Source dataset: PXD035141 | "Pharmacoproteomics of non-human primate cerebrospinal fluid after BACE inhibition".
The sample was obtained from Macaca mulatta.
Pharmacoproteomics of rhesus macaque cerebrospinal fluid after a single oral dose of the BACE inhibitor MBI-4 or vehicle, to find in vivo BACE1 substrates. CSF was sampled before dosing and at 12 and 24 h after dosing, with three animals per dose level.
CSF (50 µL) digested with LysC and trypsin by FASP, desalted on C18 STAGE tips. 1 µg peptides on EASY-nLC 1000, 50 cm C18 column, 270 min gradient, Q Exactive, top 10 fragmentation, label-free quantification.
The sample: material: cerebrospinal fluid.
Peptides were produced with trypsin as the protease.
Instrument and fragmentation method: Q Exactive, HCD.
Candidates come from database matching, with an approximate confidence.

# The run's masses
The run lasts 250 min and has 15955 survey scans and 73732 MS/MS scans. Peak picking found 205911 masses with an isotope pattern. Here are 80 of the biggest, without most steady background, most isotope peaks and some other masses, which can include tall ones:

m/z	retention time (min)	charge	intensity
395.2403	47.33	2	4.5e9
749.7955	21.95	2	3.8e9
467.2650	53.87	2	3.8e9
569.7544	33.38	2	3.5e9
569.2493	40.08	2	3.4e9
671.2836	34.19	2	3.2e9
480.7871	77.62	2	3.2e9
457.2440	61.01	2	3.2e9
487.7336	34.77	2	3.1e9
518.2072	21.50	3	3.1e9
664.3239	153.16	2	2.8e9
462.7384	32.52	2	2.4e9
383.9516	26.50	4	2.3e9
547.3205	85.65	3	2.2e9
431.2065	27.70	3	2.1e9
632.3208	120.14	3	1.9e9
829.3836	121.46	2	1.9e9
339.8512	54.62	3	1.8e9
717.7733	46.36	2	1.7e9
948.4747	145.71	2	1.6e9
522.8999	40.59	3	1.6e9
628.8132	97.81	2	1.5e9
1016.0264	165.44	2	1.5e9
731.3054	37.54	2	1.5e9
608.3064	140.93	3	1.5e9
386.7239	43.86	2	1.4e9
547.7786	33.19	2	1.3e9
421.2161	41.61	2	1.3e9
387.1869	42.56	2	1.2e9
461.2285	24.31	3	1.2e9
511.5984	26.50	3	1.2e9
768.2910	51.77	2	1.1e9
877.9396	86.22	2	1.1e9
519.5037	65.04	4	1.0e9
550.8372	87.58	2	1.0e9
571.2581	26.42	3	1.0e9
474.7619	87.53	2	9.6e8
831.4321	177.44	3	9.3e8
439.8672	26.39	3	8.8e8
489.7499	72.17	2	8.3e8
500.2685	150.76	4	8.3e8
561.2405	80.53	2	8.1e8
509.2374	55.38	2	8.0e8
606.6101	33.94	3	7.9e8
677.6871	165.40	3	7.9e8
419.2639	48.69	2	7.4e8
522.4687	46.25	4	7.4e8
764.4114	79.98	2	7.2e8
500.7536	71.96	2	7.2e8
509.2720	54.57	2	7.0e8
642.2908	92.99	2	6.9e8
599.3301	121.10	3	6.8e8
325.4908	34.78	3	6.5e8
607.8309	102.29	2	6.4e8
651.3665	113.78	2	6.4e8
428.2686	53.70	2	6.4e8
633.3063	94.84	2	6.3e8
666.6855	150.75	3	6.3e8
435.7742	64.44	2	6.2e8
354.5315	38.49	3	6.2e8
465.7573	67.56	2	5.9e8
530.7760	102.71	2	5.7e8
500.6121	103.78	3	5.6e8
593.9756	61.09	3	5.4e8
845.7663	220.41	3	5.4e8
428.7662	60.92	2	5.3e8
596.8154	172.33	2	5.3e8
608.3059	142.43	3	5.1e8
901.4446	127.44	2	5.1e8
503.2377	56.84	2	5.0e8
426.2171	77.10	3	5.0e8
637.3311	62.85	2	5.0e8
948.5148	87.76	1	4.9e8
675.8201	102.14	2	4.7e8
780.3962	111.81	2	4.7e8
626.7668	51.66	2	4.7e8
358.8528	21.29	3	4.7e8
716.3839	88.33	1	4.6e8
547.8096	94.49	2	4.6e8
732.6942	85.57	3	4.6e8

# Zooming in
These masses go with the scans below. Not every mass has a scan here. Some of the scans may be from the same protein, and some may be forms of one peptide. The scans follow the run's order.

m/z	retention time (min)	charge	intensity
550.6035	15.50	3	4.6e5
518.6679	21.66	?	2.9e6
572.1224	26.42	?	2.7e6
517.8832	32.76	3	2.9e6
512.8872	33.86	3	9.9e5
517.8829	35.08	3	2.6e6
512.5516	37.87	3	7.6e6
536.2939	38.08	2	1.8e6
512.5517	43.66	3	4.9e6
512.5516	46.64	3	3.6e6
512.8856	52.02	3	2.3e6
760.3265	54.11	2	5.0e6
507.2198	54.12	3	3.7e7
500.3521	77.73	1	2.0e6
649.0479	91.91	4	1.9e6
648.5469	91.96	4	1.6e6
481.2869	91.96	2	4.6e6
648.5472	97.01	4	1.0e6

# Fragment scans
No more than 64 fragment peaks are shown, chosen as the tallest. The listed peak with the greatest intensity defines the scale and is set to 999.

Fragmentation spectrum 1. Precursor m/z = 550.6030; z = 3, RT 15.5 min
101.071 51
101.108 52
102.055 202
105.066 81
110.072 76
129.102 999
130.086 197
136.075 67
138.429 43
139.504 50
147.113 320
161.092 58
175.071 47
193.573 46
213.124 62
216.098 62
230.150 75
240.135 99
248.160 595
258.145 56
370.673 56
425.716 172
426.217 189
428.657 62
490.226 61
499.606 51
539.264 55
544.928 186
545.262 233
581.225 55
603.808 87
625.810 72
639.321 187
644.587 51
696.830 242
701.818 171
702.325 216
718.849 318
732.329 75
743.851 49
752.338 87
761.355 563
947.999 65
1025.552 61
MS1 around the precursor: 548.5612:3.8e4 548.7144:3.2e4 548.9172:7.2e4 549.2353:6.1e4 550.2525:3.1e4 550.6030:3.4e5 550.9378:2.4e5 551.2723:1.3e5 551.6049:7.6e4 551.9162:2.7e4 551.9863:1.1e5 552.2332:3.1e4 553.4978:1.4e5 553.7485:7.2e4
Hits:
* KEDALNETRESETK | secure
Source protein: Clusterin (CLU, A0A5F7ZJ02)
Assignments: a1 101.108, imm. E 102.055, y1-H2O 129.102, y1-NH3 130.086, y1 147.113, a2 230.150, b2-H2O 240.135, y2 248.160, b2 258.145, y7 2+ 425.716, y7 2+ isotope 426.217, precursor-NH3 3+ 544.928, precursor-NH3 3+ isotope 545.262, y10 2+ 603.808, y11 2+ 639.321, y12 2+ 696.830, b12 2+ 701.818, b12 2+ isotope 702.325, b13 2+ 752.338, y13 2+ 761.355

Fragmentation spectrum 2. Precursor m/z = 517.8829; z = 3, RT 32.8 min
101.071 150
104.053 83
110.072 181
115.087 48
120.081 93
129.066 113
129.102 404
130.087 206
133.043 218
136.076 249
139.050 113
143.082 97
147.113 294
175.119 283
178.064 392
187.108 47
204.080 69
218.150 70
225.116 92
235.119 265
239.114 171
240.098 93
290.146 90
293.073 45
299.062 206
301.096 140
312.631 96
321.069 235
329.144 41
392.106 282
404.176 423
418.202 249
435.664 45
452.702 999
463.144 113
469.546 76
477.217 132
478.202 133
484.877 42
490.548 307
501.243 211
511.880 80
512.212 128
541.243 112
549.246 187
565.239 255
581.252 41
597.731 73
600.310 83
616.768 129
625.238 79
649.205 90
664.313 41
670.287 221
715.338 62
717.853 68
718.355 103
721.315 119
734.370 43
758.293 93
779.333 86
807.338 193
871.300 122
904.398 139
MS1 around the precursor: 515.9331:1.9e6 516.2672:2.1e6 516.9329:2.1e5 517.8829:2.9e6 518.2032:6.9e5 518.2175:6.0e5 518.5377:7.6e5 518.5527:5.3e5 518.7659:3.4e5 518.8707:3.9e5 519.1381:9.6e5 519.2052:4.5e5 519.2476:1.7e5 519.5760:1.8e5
Hits:
* QQTHM[+15.9949]MDVM[+15.9949]QDR | favoured
* QQTHMM[+15.9949]DVM[+15.9949]QDR | outside chance
The fragments leave the site open.
Source protein: Clusterin (CLU, A0A5F7ZJ02)
Assignments under the best match: a1 101.071, imm. M 104.053, imm. H 110.072, y1 175.119, b2-H2O 239.114, b2-NH3 240.098, y2 290.146, b5-H2O 2+ 312.631, y3 418.202, b7-H2O 2+ 435.664, b4-H2O 477.217, b4-NH3 478.202, y4-CH4SO 501.243, precursor-H2O 3+ 511.880, precursor-NH3 3+ 512.212, y4 565.239, y9 2+ 597.731, y5-CH4SO 600.310, b5-NH3 625.238, y5 664.313, y6-CH4SO 715.338, y6 779.333, b7-NH3 871.300
Probable co-eluting peptide: C[+57.0215]C[+57.0215]AAADPHEC[+57.0215]YAK, 3+, precursor 518.20. Ions: y1 147.113, y2 218.150, b2 321.069, b3 392.106, b4 463.144, y4 541.243, b6 649.205, y5 670.287, y7 904.398

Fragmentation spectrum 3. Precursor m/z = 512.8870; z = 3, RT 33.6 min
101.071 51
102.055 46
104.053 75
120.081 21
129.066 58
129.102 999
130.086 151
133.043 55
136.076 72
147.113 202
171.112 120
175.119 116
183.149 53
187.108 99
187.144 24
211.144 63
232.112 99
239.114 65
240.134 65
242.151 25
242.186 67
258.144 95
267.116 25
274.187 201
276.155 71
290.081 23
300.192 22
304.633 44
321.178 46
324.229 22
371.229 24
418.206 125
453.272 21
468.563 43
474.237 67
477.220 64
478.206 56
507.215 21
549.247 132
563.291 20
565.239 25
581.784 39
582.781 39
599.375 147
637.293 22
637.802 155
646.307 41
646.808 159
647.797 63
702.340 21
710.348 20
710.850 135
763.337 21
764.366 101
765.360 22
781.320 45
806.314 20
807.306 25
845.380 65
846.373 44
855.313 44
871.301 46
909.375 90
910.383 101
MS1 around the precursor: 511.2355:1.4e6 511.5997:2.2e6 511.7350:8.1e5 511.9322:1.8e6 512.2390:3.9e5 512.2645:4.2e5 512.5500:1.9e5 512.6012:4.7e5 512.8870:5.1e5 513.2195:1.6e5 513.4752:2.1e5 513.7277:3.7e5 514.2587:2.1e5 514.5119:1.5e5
Hits:
* QQTHMM[+15.9949]DVMQDR at M+1 | favoured
Source protein: Clusterin (CLU, A0A5F7ZJ02), if the peptide is right
Assignments: a1 101.071, imm. M 104.053, y1 175.119, b2-H2O 239.114, b5-H2O 2+ 304.633, y3 418.206, b4-H2O 477.220, b4-NH3 478.206, y4 549.247, y6 763.337, b7-NH3 871.301, y7 910.383

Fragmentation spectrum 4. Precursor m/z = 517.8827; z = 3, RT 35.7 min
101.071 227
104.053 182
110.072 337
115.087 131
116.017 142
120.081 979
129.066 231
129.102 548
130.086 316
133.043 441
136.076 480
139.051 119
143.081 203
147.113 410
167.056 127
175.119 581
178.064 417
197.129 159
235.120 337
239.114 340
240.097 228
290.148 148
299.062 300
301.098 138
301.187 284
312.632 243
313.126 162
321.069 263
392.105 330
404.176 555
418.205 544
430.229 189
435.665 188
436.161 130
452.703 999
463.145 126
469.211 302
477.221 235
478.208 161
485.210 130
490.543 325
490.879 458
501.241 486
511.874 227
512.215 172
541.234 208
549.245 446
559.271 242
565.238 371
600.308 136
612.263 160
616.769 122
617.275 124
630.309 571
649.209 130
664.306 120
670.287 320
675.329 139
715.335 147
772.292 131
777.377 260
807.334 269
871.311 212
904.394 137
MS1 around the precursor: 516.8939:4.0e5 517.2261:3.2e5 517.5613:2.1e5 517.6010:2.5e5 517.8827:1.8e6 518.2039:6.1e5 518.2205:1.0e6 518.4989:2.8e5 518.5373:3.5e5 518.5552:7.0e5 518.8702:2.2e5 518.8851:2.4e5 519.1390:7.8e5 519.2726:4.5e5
Hits:
* QQTHMM[+15.9949]DVM[+15.9949]QDR | favoured
* QQTHM[+15.9949]MDVM[+15.9949]QDR | outside chance
The fragments leave the site open.
Source protein: Clusterin (CLU, A0A5F7ZJ02)
Assignments under the best match: a1 101.071, imm. M 104.053, imm. H 110.072, y1 175.119, b2-H2O 239.114, b2-NH3 240.097, y2 290.148, y3 418.205, b7-H2O 2+ 435.665, b7-NH3 2+ 436.161, b4-H2O 477.221, b4-NH3 478.208, y4-CH4SO 501.241, precursor-H2O 3+ 511.874, precursor-NH3 3+ 512.215, y4 565.238, y5-CH4SO 600.308, y5 664.306, y6-CH4SO 715.335, b7-NH3 871.311

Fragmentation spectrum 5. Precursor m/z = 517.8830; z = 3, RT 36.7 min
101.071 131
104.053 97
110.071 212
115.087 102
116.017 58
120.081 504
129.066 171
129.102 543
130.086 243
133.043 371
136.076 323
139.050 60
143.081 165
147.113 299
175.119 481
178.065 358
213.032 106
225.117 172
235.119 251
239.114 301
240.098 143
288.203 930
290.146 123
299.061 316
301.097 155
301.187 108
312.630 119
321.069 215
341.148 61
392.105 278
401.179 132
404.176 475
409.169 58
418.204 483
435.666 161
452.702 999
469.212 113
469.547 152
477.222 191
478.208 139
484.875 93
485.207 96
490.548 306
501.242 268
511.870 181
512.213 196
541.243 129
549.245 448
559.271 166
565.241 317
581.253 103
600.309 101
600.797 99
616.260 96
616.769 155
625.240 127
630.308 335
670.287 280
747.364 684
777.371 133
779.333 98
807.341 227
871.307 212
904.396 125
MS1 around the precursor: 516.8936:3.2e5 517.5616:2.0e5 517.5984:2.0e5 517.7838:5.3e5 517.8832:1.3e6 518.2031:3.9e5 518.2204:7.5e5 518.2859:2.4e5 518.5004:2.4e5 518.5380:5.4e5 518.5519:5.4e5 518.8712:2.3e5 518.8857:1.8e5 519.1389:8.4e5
Hits:
* QQTHM[+15.9949]MDVM[+15.9949]QDR | uncertain
* QQTHMM[+15.9949]DVM[+15.9949]QDR | outside chance
* QQTHM[+15.9949]M[+15.9949]DVMQDR | outside chance
The fragments leave the site open.
Source protein: Clusterin (CLU, A0A5F7ZJ02)
Assignments under the best match: a1 101.071, imm. M 104.053, imm. H 110.071, y1 175.119, b2-H2O 239.114, b2-NH3 240.098, y2 290.146, b5-H2O 2+ 312.630, b3-NH3 341.148, y3-NH3 401.179, y3 418.204, b7-H2O 2+ 435.666, b4-H2O 477.222, b4-NH3 478.208, y4-CH4SO 501.242, precursor-NH3 3+ 512.213, y4 565.241, y5-CH4SO 600.309, b5-NH3 625.240, y6 779.333, b7-NH3 871.307

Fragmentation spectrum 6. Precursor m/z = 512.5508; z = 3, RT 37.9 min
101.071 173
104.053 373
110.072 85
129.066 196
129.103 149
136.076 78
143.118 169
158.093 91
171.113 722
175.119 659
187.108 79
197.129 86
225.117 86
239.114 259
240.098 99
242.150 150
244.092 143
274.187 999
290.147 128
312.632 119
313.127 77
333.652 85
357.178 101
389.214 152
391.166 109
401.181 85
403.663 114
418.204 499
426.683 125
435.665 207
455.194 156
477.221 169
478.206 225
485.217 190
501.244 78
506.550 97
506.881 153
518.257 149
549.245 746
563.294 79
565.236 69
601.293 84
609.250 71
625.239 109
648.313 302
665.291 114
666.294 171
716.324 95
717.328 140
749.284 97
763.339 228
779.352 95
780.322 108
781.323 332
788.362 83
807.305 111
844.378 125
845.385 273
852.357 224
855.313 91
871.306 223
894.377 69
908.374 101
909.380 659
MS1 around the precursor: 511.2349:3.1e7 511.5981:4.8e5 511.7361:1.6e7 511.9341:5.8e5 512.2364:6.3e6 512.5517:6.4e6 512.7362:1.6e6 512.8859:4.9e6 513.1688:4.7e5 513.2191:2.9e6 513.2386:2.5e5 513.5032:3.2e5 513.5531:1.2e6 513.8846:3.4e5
Hits:
* QQTHM[+15.9949]MDVMQDR | probable
* QQTHMM[+15.9949]DVMQDR | outside chance
The fragments leave the site open.
Source protein: Clusterin (CLU, A0A5F7ZJ02)
Assignments under the best match: a1 101.071, imm. M 104.053, imm. H 110.072, y1-NH3 158.093, y1 175.119, b2-H2O 239.114, b2-NH3 240.098, internal-QD 244.092, y2 290.147, b5-H2O 2+ 312.632, b5-NH3 2+ 313.127, y3-NH3 401.181, y3 418.204, b7-H2O 2+ 435.665, b4-H2O 477.221, b4-NH3 478.206, precursor-H2O 3+ 506.550, precursor-NH3 3+ 506.881, y4 549.245, b5-NH3 625.239, y5 648.313, y6 763.339, b7-NH3 871.306, y7 894.377
Probable co-eluting peptide: LGADM[+15.9949]EDVR, 2+, precursor 511.23. Ions: b2 171.113, b3 242.150, y2 274.187, b4 357.178, y3 389.214, y4 518.257, y5 665.291, y6 780.322, y8 908.374

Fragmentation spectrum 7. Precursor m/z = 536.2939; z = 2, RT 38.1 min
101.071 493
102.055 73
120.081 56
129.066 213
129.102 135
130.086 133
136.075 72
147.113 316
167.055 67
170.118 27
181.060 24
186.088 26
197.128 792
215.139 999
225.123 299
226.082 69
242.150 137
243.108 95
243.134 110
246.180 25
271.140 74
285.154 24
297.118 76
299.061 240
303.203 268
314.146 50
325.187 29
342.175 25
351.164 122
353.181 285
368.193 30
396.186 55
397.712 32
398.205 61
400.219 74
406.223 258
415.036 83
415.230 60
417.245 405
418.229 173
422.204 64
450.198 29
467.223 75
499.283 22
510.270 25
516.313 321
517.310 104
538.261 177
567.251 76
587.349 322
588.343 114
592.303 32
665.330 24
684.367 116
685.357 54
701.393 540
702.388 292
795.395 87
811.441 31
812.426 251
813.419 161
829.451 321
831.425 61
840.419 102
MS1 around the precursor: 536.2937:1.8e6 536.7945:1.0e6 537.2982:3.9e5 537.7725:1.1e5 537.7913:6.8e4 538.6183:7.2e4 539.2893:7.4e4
Hits:
* EIQNAVNGVK | secure
Source protein: Clusterin (CLU, A0A5F7ZJ02)
Assignments: imm. Q 101.071, a1 102.055, y1-H2O 129.102, y1-NH3 130.086, y1 147.113, internal-NA 186.088, a2 215.139, b2-H2O 225.123, internal-IQ 242.150, internal-QN 243.108, b2 243.134, y2 246.180, internal-VNG 271.140, internal-NAV 285.154, y3 303.203, internal-QNA 314.146, internal-AVNG 342.175, b3-H2O 353.181, y4-NH3 400.219, y8 2+ 415.230, y4 417.245, b4-H2O 467.223, y5-NH3 499.283, y5 516.313, b5-H2O 538.261, y6 587.349, y7-NH3 684.367, y7 701.393, y8-NH3 812.426, y8 829.451

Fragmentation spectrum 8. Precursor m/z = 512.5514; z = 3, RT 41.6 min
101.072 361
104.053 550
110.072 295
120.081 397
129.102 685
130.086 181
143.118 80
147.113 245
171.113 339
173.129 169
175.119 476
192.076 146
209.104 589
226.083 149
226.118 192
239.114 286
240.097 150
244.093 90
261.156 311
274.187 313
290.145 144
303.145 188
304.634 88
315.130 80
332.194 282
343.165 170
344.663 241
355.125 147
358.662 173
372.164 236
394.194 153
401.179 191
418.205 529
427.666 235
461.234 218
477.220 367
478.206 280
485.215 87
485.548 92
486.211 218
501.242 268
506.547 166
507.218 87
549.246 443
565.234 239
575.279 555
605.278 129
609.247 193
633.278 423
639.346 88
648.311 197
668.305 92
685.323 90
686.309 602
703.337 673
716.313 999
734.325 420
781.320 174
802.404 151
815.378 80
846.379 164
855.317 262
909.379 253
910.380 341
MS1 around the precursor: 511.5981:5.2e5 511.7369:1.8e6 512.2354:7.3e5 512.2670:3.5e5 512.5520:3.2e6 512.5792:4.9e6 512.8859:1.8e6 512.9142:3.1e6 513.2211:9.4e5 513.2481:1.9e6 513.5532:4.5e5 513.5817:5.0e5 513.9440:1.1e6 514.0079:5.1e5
Same precursor as scan 6, but 4 min later. A modification may sit on another residue here, which would move the fragments between the two sites. Shared peaks include that scan's y1, y2, y3, y4 and y5.
Hits:
* QQTHMM[+15.9949]DVMQDR | secure
Source protein: Clusterin (CLU, A0A5F7ZJ02)
Assignments: a1 101.072, imm. M 104.053, imm. H 110.072, y1 175.119, b2-H2O 239.114, b2-NH3 240.097, y2 290.145, b5-H2O 2+ 304.634, y3-NH3 401.179, y3 418.205, b4-H2O 477.220, b4-NH3 478.206, precursor-H2O 3+ 506.547, y4 549.246, b5-NH3 609.247, y5 648.311, y7-CH4SO 846.379, y7 910.380

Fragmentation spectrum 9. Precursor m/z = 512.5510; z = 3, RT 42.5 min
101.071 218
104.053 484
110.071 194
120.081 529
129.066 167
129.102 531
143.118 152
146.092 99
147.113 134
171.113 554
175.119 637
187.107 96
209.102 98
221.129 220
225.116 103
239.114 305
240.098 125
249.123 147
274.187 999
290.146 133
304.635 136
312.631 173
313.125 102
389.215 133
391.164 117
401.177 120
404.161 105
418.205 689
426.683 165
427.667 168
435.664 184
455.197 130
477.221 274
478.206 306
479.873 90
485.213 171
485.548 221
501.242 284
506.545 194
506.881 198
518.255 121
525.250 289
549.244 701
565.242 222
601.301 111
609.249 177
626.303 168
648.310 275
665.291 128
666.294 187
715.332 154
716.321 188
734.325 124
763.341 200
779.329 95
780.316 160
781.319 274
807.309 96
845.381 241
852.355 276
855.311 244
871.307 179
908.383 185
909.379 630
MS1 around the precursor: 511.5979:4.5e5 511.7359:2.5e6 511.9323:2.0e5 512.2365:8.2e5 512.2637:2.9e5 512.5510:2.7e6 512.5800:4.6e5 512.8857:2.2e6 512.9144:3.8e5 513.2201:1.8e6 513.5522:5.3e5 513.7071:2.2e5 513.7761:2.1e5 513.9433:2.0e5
Same precursor as scan 6, but 5 min later. A modification may sit on another residue here, which would move the fragments between the two sites. The peaks in common include that scan's y1, y2, y3, y4, y5 and y6.
Hits:
* QQTHMM[+15.9949]DVMQDR | probable
* QQTHM[+15.9949]MDVMQDR | outside chance
The fragments leave the site open.
Source protein: Clusterin (CLU, A0A5F7ZJ02)
Assignments under the best match: a1 101.071, imm. M 104.053, imm. H 110.071, y1 175.119, b2-H2O 239.114, b2-NH3 240.098, y2 290.146, b5-H2O 2+ 304.635, y3-NH3 401.177, y3 418.205, b7-H2O 2+ 435.664, b4-H2O 477.221, b4-NH3 478.206, precursor-H2O 3+ 506.545, precursor-NH3 3+ 506.881, y4 549.244, b5-NH3 609.249, y5 648.310, y6 763.341, b7-NH3 871.307

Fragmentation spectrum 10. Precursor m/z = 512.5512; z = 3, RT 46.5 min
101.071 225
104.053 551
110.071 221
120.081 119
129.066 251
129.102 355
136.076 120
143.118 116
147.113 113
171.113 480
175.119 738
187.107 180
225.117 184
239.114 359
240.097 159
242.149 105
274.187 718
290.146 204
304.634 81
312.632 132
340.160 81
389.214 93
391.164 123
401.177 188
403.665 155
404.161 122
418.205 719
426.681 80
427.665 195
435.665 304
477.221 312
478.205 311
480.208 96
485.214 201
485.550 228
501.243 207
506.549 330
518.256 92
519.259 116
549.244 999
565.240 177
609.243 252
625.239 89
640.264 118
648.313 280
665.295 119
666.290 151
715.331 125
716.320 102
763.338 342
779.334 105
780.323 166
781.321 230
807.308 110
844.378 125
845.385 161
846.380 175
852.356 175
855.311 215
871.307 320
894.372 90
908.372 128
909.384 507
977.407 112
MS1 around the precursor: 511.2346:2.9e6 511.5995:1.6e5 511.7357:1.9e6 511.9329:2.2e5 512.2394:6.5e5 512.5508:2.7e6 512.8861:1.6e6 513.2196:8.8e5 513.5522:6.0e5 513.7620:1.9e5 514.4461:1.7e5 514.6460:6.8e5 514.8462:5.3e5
Same precursor as scan 8, but 5 min later. A modification may sit on another residue here, which would move the fragments between the two sites. Recurring here: that scan's y1, y2, y3, y4 and y5.
Hits:
* QQTHM[+15.9949]MDVMQDR | favoured
* QQTHMM[+15.9949]DVMQDR | outside chance
The fragments leave the site open.
Source protein: Clusterin (CLU, A0A5F7ZJ02)
Assignments under the best match: a1 101.071, imm. M 104.053, imm. H 110.071, y1 175.119, b2-H2O 239.114, b2-NH3 240.097, y2 290.146, b5-H2O 2+ 312.632, b3-H2O 340.160, y3-NH3 401.177, y3 418.205, b7-H2O 2+ 435.665, b4-H2O 477.221, b4-NH3 478.205, precursor-H2O 3+ 506.549, y4 549.244, b5-NH3 625.239, y10 2+ 640.264, y5 648.313, y6 763.338, b7-NH3 871.307, y7 894.372

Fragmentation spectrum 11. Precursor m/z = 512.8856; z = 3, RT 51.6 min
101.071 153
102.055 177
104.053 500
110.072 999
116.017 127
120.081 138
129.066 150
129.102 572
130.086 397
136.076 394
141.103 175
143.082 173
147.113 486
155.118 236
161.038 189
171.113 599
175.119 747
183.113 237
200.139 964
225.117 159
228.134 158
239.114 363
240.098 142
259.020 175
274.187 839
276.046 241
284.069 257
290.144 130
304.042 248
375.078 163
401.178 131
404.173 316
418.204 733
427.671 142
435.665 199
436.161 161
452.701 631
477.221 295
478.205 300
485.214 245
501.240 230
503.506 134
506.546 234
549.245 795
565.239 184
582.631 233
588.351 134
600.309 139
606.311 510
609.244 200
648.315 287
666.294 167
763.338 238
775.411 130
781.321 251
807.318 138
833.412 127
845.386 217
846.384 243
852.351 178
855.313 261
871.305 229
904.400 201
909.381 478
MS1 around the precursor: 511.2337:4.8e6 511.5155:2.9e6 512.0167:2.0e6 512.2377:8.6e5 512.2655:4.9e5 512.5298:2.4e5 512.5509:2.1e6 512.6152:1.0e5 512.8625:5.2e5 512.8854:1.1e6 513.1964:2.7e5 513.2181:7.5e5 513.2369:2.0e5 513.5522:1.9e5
Hits:
* QQTHMM[+15.9949]DVMQDR at M+1 | probable
* QQTHM[+15.9949]MDVMQDR at M+1 | outside chance
The fragments leave the site open.
Source protein: Clusterin (CLU, A0A5F7ZJ02)
Assignments under the best match: a1 101.071, imm. M 104.053, imm. H 110.072, y1 175.119, b2-H2O 239.114, b2-NH3 240.098, y2 290.144, y3-NH3 401.178, y3 418.204, b7-H2O 2+ 435.665, b7-NH3 2+ 436.161, b4-H2O 477.221, b4-NH3 478.205, precursor-H2O 3+ 506.546, y4 549.245, b5-NH3 609.244, y5 648.315, y6 763.338, b7-NH3 871.305

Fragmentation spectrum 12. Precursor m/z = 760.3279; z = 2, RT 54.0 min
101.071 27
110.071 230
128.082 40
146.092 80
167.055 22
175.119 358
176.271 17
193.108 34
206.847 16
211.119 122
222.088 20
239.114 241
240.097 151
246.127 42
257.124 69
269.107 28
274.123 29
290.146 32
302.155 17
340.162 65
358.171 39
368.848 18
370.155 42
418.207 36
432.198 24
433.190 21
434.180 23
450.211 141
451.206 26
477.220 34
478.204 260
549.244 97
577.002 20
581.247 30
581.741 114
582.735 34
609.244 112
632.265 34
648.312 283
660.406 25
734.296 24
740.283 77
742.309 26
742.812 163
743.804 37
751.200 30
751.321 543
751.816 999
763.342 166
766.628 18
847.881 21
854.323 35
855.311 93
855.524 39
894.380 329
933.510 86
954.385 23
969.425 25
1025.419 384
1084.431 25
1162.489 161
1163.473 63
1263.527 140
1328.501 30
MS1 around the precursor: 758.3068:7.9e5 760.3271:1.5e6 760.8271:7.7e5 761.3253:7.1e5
Against scan 6, the neutral mass is about 15.99 Da lighter. Recurring here: scan 6's y1, y2, y3, y4, y5, y6 and y7.
Hits:
* QQTHMMDVMQDR | secure
Source protein: Clusterin (CLU, A0A5F7ZJ02)
Assignments: a1 101.071, imm. H 110.071, y1 175.119, b2-H2O 239.114, b2-NH3 240.097, b2 257.124, internal-HM 269.107, y2 290.146, b3-H2O 340.162, b3 358.171, b6-H2O 2+ 370.155, y3 418.207, b4-H2O 477.220, b4-NH3 478.204, y4 549.244, y9 2+ 581.741, b5-NH3 609.244, y10 2+ 632.265, y5 648.312, b6-NH3 740.283, precursor-H2O 2+ 751.321, precursor-NH3 2+ 751.816, y6 763.342, b7-H2O 854.323, b7-NH3 855.311, y7 894.380, b8-NH3 954.385, y8 1025.419, b9-H2O 1084.431, y9 1162.489, y10 1263.527, b11-NH3 1328.501

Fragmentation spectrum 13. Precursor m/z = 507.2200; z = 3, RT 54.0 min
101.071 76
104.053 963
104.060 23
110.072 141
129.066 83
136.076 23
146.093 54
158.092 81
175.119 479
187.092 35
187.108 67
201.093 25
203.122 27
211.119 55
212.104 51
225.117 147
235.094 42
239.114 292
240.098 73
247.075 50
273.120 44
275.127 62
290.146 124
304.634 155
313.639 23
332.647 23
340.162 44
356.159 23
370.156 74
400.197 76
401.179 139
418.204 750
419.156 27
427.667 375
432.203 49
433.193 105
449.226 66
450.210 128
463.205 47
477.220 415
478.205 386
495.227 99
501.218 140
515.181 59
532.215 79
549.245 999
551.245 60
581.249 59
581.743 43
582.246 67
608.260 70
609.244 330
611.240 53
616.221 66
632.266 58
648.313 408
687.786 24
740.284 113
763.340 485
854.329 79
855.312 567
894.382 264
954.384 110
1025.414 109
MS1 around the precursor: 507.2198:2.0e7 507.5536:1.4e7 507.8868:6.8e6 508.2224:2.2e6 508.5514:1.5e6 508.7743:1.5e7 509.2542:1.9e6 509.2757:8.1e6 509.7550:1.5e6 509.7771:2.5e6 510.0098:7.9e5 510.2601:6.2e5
The same neutral mass as scan 12, at another charge and at about the same time. The peaks in common include that scan's y3, y4, y5, y6, y7, y8, y9 2+ and y10 2+.
Hits:
* QQTHMMDVMQDR | secure
Source protein: Clusterin (CLU, A0A5F7ZJ02)
Assignments: a1 101.071, imm. M 104.053, imm. H 110.072, y1-NH3 158.092, y1 175.119, y3-NH3 2+ 201.093, b2-H2O 239.114, b2-NH3 240.098, internal-MD 247.075, y2-NH3 273.120, y4 2+ 275.127, y2 290.146, b5-H2O 2+ 304.634, b5 2+ 313.639, b3-H2O 340.162, b6-H2O 2+ 370.156, y3-H2O 400.197, y3-NH3 401.179, y3 418.204, b7-H2O 2+ 427.667, b4-H2O 477.220, b4-NH3 478.205, b4 495.227, precursor-H2O 3+ 501.218, y4-NH3 532.215, y4 549.245, y9 2+ 581.743, b5-H2O 608.260, b5-NH3 609.244, y10 2+ 632.266, y5 648.313, y11-NH3 2+ 687.786, b6-NH3 740.284, y6 763.340, b7-H2O 854.329, b7-NH3 855.312, y7 894.382, b8-NH3 954.384, y8 1025.414

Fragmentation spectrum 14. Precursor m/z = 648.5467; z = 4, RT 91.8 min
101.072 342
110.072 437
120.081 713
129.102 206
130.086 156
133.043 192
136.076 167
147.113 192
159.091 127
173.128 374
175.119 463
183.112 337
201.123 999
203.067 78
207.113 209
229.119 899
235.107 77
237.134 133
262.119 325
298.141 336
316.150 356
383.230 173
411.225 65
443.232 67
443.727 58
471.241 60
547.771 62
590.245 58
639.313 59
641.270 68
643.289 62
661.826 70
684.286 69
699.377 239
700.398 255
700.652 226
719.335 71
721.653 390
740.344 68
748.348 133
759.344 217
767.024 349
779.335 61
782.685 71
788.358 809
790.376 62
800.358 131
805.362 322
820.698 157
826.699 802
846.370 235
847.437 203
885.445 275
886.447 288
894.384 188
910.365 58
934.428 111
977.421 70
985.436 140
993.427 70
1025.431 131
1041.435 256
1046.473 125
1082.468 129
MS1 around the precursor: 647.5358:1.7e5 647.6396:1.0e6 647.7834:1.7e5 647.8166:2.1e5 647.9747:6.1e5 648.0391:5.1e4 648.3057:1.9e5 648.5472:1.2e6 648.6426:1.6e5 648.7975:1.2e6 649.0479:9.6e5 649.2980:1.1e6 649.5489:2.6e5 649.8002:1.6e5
Hits:
* IDSLLENDRQQTHMMDVM[+15.9949]QDR | probable
* IDSLLENDRQQTHM[+15.9949]MDVMQDR | outside chance
The fragments leave the site open.
Source protein: Clusterin (CLU, A0A5F7ZJ02)
Assignments under the best match: imm. Q 101.072, imm. H 110.072, y1 175.119, a2 201.123, internal-DS 203.067, b2 229.119, b3-H2O 298.141, b3 316.150, b4-H2O 411.225, b16 3+ 643.289, y17 3+ 721.653, y18 3+ 759.344, y6 779.335, y19 3+ 788.358, y20 3+ 826.699, y13 2+ 846.370, y8-CH4SO 977.421, y16-CH4SO 2+ 993.427, y16 2+ 1025.431

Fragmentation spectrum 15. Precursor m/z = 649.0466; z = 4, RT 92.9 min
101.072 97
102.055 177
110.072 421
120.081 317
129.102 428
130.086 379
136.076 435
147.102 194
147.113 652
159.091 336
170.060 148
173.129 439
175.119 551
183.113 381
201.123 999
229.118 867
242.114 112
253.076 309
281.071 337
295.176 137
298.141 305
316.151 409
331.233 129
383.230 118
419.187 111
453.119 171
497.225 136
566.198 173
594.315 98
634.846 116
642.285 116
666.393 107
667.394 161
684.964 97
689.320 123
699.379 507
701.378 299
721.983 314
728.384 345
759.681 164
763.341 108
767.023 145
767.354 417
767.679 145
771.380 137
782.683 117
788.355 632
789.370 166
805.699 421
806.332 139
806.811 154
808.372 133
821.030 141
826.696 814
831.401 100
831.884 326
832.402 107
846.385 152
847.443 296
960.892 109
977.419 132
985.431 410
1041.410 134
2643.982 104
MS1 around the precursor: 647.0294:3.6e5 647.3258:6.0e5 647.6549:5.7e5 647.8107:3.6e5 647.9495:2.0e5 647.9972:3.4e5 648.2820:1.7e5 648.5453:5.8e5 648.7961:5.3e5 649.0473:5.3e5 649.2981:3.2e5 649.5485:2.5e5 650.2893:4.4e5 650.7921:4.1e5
Hits:
* IDSLLENDRQQTHMM[+15.9949]DVMQDR at M+2 | uncertain
* IDSLLENDRQQTHM[+15.9949]MDVMQDR at M+2 | outside chance
The fragments leave the site open.
Source protein: Clusterin (CLU, A0A5F7ZJ02)
Assignments under the best match: imm. Q 101.072, imm. E 102.055, imm. H 110.072, y1 175.119, a2 201.123, b2 229.118, b3-H2O 298.141, b3 316.151, y6 763.341, y19 3+ 788.355, y20 3+ 826.696, b14-H2O 2+ 832.402, y13 2+ 846.385, y8-CH4SO 977.419, y8 1041.410

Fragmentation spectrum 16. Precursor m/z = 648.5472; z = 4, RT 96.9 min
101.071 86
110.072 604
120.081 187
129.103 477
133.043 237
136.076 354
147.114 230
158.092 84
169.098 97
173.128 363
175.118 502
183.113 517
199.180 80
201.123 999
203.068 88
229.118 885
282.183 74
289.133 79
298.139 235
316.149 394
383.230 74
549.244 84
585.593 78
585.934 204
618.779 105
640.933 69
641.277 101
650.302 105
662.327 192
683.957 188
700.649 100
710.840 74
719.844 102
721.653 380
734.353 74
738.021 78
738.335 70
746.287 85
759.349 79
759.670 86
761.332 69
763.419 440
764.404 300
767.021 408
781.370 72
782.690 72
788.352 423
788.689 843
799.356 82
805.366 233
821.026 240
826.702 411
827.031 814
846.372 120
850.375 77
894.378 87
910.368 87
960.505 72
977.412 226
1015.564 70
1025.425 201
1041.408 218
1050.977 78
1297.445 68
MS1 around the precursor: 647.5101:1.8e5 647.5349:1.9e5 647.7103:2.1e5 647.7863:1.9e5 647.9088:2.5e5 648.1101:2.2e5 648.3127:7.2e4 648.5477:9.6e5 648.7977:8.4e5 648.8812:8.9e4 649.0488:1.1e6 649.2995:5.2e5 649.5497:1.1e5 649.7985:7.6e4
Same precursor as scan 14, but 5 min later. A modification may sit on another residue here, which would move the fragments between the two sites. Recurring here: that scan's b3, y1, y13 2+, y16 2+, y17 3+, y18 3+, y19 3+ and y20 3+.
Hits:
* IDSLLENDRQQTHM[+15.9949]MDVMQDR | uncertain
* IDSLLENDRQQTHMM[+15.9949]DVMQDR | outside chance
* IDSLLENDRQQTHMMDVM[+15.9949]QDR | outside chance
The fragments leave the site open.
Source protein: Clusterin (CLU, A0A5F7ZJ02)
Assignments under the best match: imm. Q 101.071, imm. H 110.072, y1-NH3 158.092, y1 175.118, a2 201.123, b2 229.118, b3-H2O 298.139, b3 316.149, y4 549.244, y15 3+ 640.933, y16 3+ 683.957, y17 3+ 721.653, y18 3+ 759.349, y19 3+ 788.352, y19 3+ isotope 788.689, y20 3+ 826.702, y20 3+ isotope 827.031, y13 2+ 846.372, y7 894.378, y8-CH4SO 977.412, y16 2+ 1025.425, y8 1041.408

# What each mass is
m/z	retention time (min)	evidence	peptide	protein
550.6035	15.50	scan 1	KEDALNETRESETK	CLU
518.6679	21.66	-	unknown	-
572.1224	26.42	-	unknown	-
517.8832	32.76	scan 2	QQTHM[+15.9949]MDVM[+15.9949]QDR (site uncertain)	CLU
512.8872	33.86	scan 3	QQTHMM[+15.9949]DVMQDR at M+1 (uncertain)	CLU, if the peptide is right
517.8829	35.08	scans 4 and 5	QQTHMM[+15.9949]DVM[+15.9949]QDR (site uncertain)	CLU
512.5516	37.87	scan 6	QQTHM[+15.9949]MDVMQDR (site uncertain)	CLU
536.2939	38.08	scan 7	EIQNAVNGVK	CLU
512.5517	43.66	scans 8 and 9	QQTHMM[+15.9949]DVMQDR	CLU
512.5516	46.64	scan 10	QQTHM[+15.9949]MDVMQDR (site uncertain)	CLU
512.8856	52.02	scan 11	QQTHMM[+15.9949]DVMQDR at M+1 (site uncertain)	CLU
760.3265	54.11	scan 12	QQTHMMDVMQDR	CLU
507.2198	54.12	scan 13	QQTHMMDVMQDR	CLU
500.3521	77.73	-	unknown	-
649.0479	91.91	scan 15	IDSLLENDRQQTHMM[+15.9949]DVMQDR at M+2 (site uncertain)	CLU
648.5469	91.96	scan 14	IDSLLENDRQQTHMMDVM[+15.9949]QDR (site uncertain)	CLU
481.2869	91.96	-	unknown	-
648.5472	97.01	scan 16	IDSLLENDRQQTHM[+15.9949]MDVMQDR (site uncertain)	CLU

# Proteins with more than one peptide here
- Scans 1, 2, 4, 5, 6, 7, 8, 9, 10, 11, 12, 13, 14, 15 and 16: 4 peptides of Clusterin (CLU, A0A5F7ZJ02). These scans cover residues 85-94, 121-134 and 199-219 of its 489 residues. Scan 3 may belong here too.